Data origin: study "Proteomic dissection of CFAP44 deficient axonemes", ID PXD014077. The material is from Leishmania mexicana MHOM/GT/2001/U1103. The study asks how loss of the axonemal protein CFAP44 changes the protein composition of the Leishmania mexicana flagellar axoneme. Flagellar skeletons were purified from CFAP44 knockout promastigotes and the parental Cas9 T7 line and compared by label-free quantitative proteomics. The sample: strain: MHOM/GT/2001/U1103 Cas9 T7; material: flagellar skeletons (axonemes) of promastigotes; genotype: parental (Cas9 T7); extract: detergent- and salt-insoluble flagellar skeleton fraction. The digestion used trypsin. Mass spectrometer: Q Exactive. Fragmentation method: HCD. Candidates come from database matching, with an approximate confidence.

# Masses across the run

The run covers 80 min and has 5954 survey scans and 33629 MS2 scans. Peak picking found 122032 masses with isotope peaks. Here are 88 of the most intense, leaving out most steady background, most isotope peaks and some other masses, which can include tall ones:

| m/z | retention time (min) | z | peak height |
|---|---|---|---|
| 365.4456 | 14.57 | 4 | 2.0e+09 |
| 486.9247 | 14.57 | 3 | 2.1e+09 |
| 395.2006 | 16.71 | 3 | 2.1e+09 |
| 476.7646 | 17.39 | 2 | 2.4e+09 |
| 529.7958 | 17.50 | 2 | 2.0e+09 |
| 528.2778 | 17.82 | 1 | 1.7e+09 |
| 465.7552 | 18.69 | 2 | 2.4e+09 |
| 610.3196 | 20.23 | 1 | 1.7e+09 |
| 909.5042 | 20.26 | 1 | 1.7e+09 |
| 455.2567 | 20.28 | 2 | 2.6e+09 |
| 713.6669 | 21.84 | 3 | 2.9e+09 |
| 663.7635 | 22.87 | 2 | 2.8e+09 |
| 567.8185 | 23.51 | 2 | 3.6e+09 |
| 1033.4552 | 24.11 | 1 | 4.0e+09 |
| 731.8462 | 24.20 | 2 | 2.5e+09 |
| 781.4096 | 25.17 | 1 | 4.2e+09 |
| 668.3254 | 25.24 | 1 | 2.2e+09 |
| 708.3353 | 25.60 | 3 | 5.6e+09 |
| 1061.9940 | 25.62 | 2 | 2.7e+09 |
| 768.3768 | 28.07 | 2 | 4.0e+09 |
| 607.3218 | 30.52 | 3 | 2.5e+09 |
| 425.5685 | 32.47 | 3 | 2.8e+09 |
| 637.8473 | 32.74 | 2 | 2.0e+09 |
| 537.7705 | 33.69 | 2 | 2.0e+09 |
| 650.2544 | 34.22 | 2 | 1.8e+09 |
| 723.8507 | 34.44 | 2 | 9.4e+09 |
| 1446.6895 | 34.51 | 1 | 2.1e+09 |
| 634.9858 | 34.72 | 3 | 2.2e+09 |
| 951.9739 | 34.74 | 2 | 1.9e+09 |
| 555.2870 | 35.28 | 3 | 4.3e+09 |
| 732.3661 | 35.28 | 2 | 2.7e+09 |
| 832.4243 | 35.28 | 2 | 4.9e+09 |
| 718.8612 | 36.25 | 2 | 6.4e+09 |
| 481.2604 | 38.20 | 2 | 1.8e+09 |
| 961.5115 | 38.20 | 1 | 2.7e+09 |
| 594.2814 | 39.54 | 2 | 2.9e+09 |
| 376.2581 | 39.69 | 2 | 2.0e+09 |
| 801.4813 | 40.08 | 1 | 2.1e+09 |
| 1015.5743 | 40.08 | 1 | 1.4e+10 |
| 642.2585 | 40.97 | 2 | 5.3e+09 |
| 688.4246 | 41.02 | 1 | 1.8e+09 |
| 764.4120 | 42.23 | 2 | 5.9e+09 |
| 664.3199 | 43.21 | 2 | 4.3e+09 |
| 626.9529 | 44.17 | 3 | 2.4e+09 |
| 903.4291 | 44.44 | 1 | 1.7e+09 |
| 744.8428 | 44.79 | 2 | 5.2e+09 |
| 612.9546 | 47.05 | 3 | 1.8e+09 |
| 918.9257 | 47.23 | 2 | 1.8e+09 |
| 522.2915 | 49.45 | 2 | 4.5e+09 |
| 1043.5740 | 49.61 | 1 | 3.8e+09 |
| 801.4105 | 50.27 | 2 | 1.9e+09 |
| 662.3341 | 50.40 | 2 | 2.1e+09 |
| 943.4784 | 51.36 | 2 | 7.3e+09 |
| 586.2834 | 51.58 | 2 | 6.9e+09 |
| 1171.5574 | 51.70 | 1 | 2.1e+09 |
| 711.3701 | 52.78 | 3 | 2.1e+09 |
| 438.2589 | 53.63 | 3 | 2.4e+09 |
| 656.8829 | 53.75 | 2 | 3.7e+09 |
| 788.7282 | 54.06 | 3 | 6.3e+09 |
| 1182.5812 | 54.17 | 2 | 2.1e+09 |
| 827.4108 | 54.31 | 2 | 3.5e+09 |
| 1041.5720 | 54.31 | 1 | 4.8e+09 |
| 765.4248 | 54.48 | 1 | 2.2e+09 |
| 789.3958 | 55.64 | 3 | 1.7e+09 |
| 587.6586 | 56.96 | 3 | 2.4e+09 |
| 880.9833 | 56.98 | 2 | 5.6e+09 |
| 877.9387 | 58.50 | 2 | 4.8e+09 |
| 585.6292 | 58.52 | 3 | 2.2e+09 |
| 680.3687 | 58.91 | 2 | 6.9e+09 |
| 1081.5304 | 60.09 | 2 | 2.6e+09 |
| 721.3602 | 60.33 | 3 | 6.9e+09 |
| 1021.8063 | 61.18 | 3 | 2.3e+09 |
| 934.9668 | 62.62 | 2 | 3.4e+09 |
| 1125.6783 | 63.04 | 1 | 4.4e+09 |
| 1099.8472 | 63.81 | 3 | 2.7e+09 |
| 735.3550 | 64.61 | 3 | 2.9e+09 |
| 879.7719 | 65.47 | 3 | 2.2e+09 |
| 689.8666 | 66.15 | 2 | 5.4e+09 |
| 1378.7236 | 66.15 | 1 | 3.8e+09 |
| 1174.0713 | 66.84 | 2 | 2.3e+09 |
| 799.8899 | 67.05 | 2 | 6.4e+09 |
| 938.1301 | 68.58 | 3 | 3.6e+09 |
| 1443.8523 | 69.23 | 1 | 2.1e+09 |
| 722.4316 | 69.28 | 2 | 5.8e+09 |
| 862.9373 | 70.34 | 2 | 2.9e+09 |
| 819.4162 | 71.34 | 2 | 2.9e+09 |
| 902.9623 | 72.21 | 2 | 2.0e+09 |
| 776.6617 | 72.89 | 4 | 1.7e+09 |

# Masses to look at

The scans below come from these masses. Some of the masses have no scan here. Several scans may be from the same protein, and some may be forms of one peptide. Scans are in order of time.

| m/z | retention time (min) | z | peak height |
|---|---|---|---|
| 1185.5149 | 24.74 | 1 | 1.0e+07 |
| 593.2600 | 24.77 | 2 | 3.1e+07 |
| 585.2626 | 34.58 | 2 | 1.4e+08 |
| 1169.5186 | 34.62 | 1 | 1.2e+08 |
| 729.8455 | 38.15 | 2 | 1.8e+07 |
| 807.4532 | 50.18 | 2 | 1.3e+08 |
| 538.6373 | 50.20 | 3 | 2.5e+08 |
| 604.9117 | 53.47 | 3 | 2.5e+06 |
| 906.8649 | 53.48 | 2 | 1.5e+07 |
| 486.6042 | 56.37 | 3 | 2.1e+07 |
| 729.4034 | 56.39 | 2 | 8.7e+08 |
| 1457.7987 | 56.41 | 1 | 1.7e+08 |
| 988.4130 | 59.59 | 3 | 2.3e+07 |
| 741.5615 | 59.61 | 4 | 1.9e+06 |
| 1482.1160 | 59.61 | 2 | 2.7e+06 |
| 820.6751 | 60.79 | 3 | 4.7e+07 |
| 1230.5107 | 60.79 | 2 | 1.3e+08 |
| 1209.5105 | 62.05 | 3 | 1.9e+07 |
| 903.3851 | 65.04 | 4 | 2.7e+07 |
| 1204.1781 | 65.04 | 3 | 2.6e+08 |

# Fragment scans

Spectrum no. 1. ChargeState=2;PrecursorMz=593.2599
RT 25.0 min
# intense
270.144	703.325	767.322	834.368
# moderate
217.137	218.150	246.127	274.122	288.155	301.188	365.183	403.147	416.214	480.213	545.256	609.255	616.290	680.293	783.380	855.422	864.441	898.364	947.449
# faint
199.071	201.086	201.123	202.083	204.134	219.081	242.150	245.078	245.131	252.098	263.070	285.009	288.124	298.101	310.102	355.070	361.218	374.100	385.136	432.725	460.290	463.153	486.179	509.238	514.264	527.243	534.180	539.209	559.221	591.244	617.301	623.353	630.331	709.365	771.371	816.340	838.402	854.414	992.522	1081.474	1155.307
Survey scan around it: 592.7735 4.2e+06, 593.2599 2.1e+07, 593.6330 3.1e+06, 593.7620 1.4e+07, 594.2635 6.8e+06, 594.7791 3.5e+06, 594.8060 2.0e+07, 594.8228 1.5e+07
Call: SSLMSAEDM(ox)AK
Certainty: 0.99
Runners-up: nothing close
Interpreted peaks: y2 = 218.150; y3 = 365.183; y4 = 480.213; y5 = 609.255; y6 = 680.293; y7 = 767.322; y8 = 898.364; b3 = 288.155; y2-NH3 = 201.123; y3-CH4SO = 301.188; y4-CH4SO = 416.214; y5-CH4SO = 545.256; y5-H2O = 591.244; y6-CH4SO = 616.290; y7-CH4SO = 703.325; y8-CH4SO = 834.368; y9-CH4SO = 947.449; b3-H2O = 270.144; internal SAED = 403.147; internal AEDM(ox) = 463.153

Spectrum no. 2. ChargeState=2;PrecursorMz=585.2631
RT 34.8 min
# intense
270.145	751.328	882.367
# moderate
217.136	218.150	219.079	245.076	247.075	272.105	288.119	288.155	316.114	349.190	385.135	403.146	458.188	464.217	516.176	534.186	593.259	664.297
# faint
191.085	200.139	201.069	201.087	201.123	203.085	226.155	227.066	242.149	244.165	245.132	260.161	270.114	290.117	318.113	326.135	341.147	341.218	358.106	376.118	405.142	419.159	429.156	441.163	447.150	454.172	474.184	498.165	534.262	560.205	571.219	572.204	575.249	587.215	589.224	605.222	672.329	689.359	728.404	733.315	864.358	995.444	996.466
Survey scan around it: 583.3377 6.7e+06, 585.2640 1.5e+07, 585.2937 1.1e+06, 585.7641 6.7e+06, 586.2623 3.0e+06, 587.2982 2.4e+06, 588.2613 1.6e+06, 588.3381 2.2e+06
Compared with scan 1, the neutral mass is about 15.99 Da lighter. Shared peaks include that scan's b3 and y2. Shifted by that mass: that scan's y3 to 349.190, y4 to 464.217, y5 to 593.259, y6 to 664.297, y7 to 751.328.
Call: SSLMSAEDMAK
Certainty: 0.99
Runners-up: nothing close
Interpreted peaks: y2 = 218.150; y3 = 349.190; y4 = 464.217; y5 = 593.259; y6 = 664.297; y7 = 751.328; y8 = 882.367; y9 = 995.444; b3 = 288.155; y2-H2O = 200.139; y2-NH3 = 201.123; y5-H2O = 575.249; y7-H2O = 733.315; y8-H2O = 864.358; b3-H2O = 270.145; a3 = 260.161; internal MS-CO = 191.085; internal MS-H2O = 201.069; internal AE = 201.087; internal MA = 203.085; internal LM-CO = 217.136; internal MS = 219.079; internal ED-H2O = 227.066; internal ED = 245.076; internal LM = 245.132; internal DM = 247.075; internal MSA-H2O = 272.105; internal SAE = 288.119; internal MSA = 290.117; internal AED = 316.114; internal DMA = 318.113; internal EDM-H2O = 358.106; internal EDM = 376.118; internal SAED = 403.146; internal MSAE = 419.159

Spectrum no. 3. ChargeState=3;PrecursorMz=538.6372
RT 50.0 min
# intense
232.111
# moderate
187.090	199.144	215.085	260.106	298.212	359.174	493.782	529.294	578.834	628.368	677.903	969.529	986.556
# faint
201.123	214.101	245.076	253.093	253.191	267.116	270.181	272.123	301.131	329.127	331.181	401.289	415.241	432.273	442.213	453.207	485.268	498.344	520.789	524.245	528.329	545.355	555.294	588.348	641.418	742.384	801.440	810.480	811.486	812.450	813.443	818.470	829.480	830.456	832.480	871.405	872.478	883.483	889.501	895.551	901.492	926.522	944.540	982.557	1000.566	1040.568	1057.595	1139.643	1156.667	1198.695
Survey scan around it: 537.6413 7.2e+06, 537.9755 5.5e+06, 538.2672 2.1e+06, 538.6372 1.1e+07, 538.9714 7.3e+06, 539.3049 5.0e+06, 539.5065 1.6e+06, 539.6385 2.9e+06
Call: C(cam)VVVVAPAC(cam)IITRR
Certainty: 0.99
Runners-up: nothing close
Interpreted peaks: y3 = 432.273; y4 = 545.355; y6 = 818.470; y7 = 889.501; y8 = 986.556; y8++ = 493.782; y9 = 1057.595; y9++ = 529.294; y10 = 1156.667; y10++ = 578.834; y11++ = 628.368; y12++ = 677.903; b2 = 260.106; b3 = 359.174; y3-NH3 = 415.241; y4-NH3 = 528.329; y6-NH3 = 801.440; y7-NH3 = 872.478; y8-NH3 = 969.529; y8-NH3++ = 485.268; y9-NH3 = 1040.568; y9-NH3++ = 520.789; y10-NH3 = 1139.643; a2 = 232.111; a3 = 331.181; internal VV = 199.144; internal VVA = 270.181; internal VVV = 298.212; internal PAC(cam) = 329.127; internal PAC(cam)I = 442.213; internal PAC(cam)II = 555.294

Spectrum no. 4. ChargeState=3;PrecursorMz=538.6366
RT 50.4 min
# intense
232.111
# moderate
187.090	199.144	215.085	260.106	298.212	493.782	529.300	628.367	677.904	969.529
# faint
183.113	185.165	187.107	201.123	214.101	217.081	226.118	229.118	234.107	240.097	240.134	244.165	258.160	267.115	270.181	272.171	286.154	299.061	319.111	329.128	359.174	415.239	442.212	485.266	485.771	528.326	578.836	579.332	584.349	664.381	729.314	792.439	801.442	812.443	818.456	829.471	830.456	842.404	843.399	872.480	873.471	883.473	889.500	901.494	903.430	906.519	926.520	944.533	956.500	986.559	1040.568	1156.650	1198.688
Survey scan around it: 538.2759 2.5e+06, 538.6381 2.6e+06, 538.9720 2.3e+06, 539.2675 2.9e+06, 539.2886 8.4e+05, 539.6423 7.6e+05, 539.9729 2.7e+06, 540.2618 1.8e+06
The same precursor as scan 3 and at about the same time. Recurring here: that scan's y7, y8, y8++, y9++, y10, y10++, y11++ and y12++.
Call: C(cam)VVVVAPAC(cam)IITRR
Certainty: 0.99
Runners-up: nothing close
Interpreted peaks: y6 = 818.456; y7 = 889.500; y8 = 986.559; y8++ = 493.782; y9++ = 529.300; y10 = 1156.650; y10++ = 578.836; y11++ = 628.367; y12++ = 677.904; b2 = 260.106; b3 = 359.174; y3-NH3 = 415.239; y4-NH3 = 528.326; y6-NH3 = 801.442; y7-NH3 = 872.480; y8-NH3 = 969.529; y8-NH3++ = 485.266; y9-NH3 = 1040.568; a2 = 232.111; internal VV = 199.144; internal APA = 240.134; internal VVA = 270.181; internal VVV = 298.212; internal PAC(cam) = 329.128; internal PAC(cam)I = 442.212; y8-NH3++ isotope = 485.771

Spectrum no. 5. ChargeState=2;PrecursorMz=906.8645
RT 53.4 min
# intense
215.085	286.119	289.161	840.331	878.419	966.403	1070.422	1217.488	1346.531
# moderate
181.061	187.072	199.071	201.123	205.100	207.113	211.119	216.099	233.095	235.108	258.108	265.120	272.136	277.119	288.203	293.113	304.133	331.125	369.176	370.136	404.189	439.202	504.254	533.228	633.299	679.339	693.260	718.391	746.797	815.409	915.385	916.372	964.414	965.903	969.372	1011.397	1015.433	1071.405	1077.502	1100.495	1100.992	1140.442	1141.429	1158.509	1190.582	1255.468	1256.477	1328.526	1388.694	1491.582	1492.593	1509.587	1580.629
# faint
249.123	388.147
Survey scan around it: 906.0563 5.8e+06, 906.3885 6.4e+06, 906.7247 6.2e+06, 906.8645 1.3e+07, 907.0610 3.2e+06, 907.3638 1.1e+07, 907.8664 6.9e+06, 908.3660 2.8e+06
Call: MTAYEFTEFC(cam)EDNR
Certainty: 0.99
Runners-up: nothing close
Interpreted peaks: y2 = 289.161; y3 = 404.189; y4 = 533.228; y5 = 693.260; y6 = 840.331; y7 = 969.372; y8 = 1070.422; y9 = 1217.488; y10 = 1346.531; y11 = 1509.587; y12 = 1580.629; b2 = 233.095; b3 = 304.133; y2-NH3 = 272.136; y10-H2O = 1328.526; y11-H2O = 1491.582; b2-H2O = 215.085; b3-H2O = 286.119; a2 = 205.100; internal AY-CO = 207.113; internal AY = 235.108; internal FT = 249.123; internal YE-CO = 265.120; internal EF = 277.119; internal YE = 293.113; y11-H2O isotope = 1492.593

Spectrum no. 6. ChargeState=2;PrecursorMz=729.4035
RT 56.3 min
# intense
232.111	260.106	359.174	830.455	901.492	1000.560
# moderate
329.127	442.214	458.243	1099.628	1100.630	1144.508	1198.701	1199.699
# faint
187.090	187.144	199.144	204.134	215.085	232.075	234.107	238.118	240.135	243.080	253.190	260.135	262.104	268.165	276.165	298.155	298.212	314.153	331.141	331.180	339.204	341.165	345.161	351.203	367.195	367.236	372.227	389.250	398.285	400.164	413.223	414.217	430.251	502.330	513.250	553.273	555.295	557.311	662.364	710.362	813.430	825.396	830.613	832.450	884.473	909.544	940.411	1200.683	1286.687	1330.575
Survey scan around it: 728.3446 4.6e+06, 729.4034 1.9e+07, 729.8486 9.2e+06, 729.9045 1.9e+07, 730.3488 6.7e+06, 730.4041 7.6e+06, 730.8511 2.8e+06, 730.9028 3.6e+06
Compared with scan 4, the neutral mass is about 156.10 Da lighter. Recurring here: that scan's b2 and b3. Shifted by that mass: scan 4's y6 to 662.364 (y5 here), y8 to 830.455 (y7 here), y10 to 1000.560 (y9 here).
Call: C(cam)VVVVAPAC(cam)IITR
Certainty: 0.99
Runners-up: nothing close
Interpreted peaks: y2 = 276.165; y3 = 389.250; y4 = 502.330; y5 = 662.364; y7 = 830.455; y8 = 901.492; y9 = 1000.560; y10 = 1099.628; y11 = 1198.701; b2 = 260.106; b3 = 359.174; b4 = 458.243; b5 = 557.311; y3-NH3 = 372.227; y7-NH3 = 813.430; y8-NH3 = 884.473; b3-H2O = 341.165; a2 = 232.111; a3 = 331.180; a4 = 430.251; internal VV = 199.144; internal AC(cam) = 232.075; internal APA = 240.135; internal VAP = 268.165; internal VVV = 298.212; internal PAC(cam) = 329.127; internal VAPA = 339.204; internal AC(cam)I = 345.161; internal VVAP = 367.236; internal APAC(cam) = 400.164; internal PAC(cam)I = 442.214; internal PAC(cam)II = 555.295; y10 isotope = 1100.630; y11 isotope = 1199.699

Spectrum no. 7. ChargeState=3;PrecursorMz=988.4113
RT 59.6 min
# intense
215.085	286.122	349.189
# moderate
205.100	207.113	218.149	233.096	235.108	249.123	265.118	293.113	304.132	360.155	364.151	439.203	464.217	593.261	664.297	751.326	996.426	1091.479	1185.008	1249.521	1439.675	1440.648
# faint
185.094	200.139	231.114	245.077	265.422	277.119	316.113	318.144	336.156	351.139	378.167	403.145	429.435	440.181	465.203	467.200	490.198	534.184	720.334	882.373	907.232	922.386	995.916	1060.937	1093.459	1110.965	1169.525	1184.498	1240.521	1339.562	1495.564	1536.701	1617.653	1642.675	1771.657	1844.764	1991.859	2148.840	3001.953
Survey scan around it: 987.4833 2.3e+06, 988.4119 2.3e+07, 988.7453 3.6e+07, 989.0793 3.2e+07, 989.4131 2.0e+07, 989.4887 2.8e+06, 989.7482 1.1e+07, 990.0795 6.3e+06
Against scan 5, this peptide measures about 1150.50 Da heavier. Shared peaks include that scan's b2 and b3. Shifted by that mass: scan 5's y2 to 1439.675 (y13 here).
Call: MTAYEFTEFC(cam)EDNRSSLMSAEDMAK
Certainty: 0.99
Runners-up: nothing close
Interpreted peaks: y2 = 218.149; y3 = 349.189; y4 = 464.217; y5 = 593.261; y6 = 664.297; y7 = 751.326; y8 = 882.373; y11 = 1169.525; y13 = 1439.675; y13++ = 720.334; y16++ = 922.386; y17++ = 995.916; y19++ = 1110.965; y20++ = 1184.498; b2 = 233.096; b3 = 304.132; b4 = 467.200; y2-H2O = 200.139; b2-H2O = 215.085; b3-H2O = 286.122; a2 = 205.100; a4 = 439.203; internal AY-CO = 207.113; internal FT-H2O = 231.114; internal AY = 235.108; internal ED = 245.077; internal FT = 249.123; internal YE-CO = 265.118; internal EF = 277.119; internal YE = 293.113; internal AED = 316.113; internal TAY-H2O = 318.144; internal TAY = 336.156; internal EFT-H2O = 360.155; internal AYE = 364.151; internal EFT = 378.167; internal SAED = 403.145; internal YEF = 440.181; y17++ isotope = 996.426

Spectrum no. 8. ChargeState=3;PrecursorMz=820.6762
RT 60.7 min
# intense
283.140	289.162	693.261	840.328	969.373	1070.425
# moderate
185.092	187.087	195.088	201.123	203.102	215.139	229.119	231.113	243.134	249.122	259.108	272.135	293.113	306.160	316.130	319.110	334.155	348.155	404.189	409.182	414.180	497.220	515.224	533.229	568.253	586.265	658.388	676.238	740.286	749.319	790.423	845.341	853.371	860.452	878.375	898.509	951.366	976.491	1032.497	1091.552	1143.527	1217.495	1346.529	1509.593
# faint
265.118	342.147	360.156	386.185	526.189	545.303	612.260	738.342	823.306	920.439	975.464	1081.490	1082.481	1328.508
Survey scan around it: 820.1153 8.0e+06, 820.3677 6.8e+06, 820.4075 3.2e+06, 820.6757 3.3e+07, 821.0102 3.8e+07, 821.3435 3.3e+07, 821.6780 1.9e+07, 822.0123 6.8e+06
Against scan 5, the neutral mass is about 647.29 Da heavier. Recurring here: scan 5's y4, y5, y6, y7, y8, y9, y10 and y11.
Call: TTYPGQMTAYEFTEFC(cam)EDNR
Certainty: 0.99
Runners-up: nothing close
Interpreted peaks: y2 = 289.162; y3 = 404.189; y4 = 533.229; y5 = 693.261; y6 = 840.328; y7 = 969.373; y8 = 1070.425; y9 = 1217.495; y10 = 1346.529; y11 = 1509.593; b2 = 203.102; y2-NH3 = 272.135; y4-H2O = 515.224; y5-NH3 = 676.238; y6-NH3 = 823.306; y7-H2O = 951.366; y10-H2O = 1328.508; b2-H2O = 185.092; b3-H2O = 348.155; internal FT-H2O = 231.113; internal FT = 249.122; internal TY = 265.118; internal PGQ = 283.140; internal YE = 293.113; internal PGQM = 414.180; internal PGQMTA = 586.265

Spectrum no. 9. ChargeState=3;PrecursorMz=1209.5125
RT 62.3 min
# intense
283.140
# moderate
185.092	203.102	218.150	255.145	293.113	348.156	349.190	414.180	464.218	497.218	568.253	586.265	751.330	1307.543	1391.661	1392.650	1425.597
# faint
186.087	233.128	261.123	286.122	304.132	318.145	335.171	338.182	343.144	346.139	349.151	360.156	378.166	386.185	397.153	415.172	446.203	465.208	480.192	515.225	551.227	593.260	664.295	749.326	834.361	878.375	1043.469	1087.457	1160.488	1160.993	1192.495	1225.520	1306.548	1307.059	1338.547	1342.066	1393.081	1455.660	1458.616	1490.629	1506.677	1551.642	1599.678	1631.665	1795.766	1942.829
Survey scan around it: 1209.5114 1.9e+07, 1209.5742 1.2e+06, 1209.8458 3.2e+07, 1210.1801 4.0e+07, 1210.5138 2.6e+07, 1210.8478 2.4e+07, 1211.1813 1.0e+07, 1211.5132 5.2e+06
Against scan 7, the neutral mass is about 663.30 Da heavier. The peaks in common include scan 7's y2, y3, y4, y5, y6 and y7.
Call: TTYPGQMTAYEFTEFC(cam)EDNRSSLM(ox)SAEDMAK
Certainty: 0.90
Runners-up: nothing close
Interpreted peaks: y2 = 218.150; y3 = 349.190; y4 = 464.218; y5 = 593.260; y6 = 664.295; y7 = 751.330; y13 = 1455.660; y20++ = 1192.495; y22++ = 1338.547; b2 = 203.102; y4-H2O = 446.203; y8-CH4SO = 834.361; y9-H2O++ = 497.218; y13-CH4SO = 1391.661; y14-CH4SO = 1506.677; y16-CH4SO = 1795.766; y17-CH4SO = 1942.829; y22-CH4SO++ = 1306.548; b2-H2O = 185.092; b3-H2O = 348.156; b11-H2O = 1225.520; internal PGQ = 283.140; internal MTA-H2O = 286.122; internal MTA = 304.132; internal YPG = 318.145; internal EFT-H2O = 360.156; internal EFT = 378.166; internal PGQM = 414.180; internal EDNR = 515.225; internal PGQMTA = 586.265; y22-CH4SO++ isotope = 1307.059

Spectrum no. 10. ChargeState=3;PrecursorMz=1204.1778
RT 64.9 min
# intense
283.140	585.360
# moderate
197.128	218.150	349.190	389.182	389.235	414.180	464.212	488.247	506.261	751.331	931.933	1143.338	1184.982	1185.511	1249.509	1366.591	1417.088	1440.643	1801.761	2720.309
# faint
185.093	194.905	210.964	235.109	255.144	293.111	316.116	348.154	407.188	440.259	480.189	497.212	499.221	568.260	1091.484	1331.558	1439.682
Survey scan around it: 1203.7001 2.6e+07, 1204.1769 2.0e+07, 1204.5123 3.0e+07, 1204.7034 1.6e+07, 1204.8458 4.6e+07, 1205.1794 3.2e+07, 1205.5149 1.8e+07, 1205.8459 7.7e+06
Relative to scan 9, this peptide measures about 16.00 Da lighter. The peaks in common include that scan's y2, y3, y4 and y7. Shifted by that mass: that scan's y13 to 1439.682.
Call: TTYPGQMTAYEFTEFC(cam)EDNRSSLMSAEDMAK
Certainty: 0.60
Runners-up: another sequence or form - 0.40
Interpreted peaks: y2 = 218.150; y3 = 349.190; y4 = 464.212; y7 = 751.331; y13 = 1439.682; b2-H2O = 185.093; b3-H2O = 348.154

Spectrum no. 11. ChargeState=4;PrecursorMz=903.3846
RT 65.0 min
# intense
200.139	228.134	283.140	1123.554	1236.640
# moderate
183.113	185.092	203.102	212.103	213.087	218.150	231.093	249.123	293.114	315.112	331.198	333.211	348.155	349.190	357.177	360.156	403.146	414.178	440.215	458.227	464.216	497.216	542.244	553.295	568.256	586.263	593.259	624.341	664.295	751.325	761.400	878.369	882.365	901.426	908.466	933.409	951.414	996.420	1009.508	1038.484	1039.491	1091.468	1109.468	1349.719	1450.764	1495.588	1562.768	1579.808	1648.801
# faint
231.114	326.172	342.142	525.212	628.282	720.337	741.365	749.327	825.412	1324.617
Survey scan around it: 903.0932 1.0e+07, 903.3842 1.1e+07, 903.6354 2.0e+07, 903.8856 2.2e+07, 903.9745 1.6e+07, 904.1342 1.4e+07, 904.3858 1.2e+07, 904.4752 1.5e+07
Against scan 9, this peptide measures about 16.01 Da lighter. Recurring here: that scan's b2, y2, y3, y4, y5, y6 and y7.
Call: TTYPGQMTAYEFTEFC(cam)EDNRSSLMSAEDMAK
Certainty: 0.90
Runners-up: nothing close
Interpreted peaks: y2 = 218.150; y3 = 349.190; y4 = 464.216; y5 = 593.259; y6 = 664.295; y7 = 751.325; y8 = 882.365; y13++ = 720.337; b2 = 203.102; b9 = 951.414; y2-H2O = 200.139; b2-H2O = 185.092; b3-H2O = 348.155; b9-H2O = 933.409

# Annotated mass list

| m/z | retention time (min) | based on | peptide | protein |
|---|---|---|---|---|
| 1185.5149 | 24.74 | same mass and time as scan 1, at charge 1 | SSLMSAEDM(ox)AK | I/6 autoantigen-like protein (E9AVX8) |
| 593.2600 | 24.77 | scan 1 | SSLMSAEDM(ox)AK | I/6 autoantigen-like protein (E9AVX8) |
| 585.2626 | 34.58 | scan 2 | SSLMSAEDMAK | I/6 autoantigen-like protein (E9AVX8) |
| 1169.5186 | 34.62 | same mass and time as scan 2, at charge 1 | SSLMSAEDMAK | I/6 autoantigen-like protein (E9AVX8) |
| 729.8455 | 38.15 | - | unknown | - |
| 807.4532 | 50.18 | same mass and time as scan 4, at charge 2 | C(cam)VVVVAPAC(cam)IITRR | I/6 autoantigen-like protein (E9AVX8) |
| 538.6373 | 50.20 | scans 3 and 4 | C(cam)VVVVAPAC(cam)IITRR | I/6 autoantigen-like protein (E9AVX8) |
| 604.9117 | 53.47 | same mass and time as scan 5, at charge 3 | MTAYEFTEFC(cam)EDNR | I/6 autoantigen-like protein (E9AVX8) |
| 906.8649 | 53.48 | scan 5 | MTAYEFTEFC(cam)EDNR | I/6 autoantigen-like protein (E9AVX8) |
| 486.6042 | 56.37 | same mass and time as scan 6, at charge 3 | C(cam)VVVVAPAC(cam)IITR | I/6 autoantigen-like protein (E9AVX8) |
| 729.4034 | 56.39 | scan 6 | C(cam)VVVVAPAC(cam)IITR | I/6 autoantigen-like protein (E9AVX8) |
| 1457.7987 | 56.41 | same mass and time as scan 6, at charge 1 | C(cam)VVVVAPAC(cam)IITR | I/6 autoantigen-like protein (E9AVX8) |
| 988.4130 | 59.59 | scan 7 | MTAYEFTEFC(cam)EDNRSSLMSAEDMAK | I/6 autoantigen-like protein (E9AVX8) |
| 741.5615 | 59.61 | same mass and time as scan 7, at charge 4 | MTAYEFTEFC(cam)EDNRSSLMSAEDMAK | I/6 autoantigen-like protein (E9AVX8) |
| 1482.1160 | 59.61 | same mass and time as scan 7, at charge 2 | MTAYEFTEFC(cam)EDNRSSLMSAEDMAK | I/6 autoantigen-like protein (E9AVX8) |
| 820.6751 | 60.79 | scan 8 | TTYPGQMTAYEFTEFC(cam)EDNR | I/6 autoantigen-like protein (E9AVX8) |
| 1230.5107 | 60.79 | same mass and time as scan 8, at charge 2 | TTYPGQMTAYEFTEFC(cam)EDNR | I/6 autoantigen-like protein (E9AVX8) |
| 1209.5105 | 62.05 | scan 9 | TTYPGQMTAYEFTEFC(cam)EDNRSSLM(ox)SAEDMAK | I/6 autoantigen-like protein (E9AVX8) |
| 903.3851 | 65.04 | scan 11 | TTYPGQMTAYEFTEFC(cam)EDNRSSLMSAEDMAK | I/6 autoantigen-like protein (E9AVX8) |
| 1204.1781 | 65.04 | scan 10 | TTYPGQMTAYEFTEFC(cam)EDNRSSLMSAEDMAK (uncertain) | I/6 autoantigen-like protein (E9AVX8), if the peptide is right |

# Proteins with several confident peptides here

- Scans 1, 2, 3, 4, 5, 6, 7, 8, 9 and 11: 7 peptides of I/6 autoantigen-like protein (LMXM_22_1460, E9AVX8). These scans cover residues 51-95 of its 204 residues. Scan 10 may belong here too.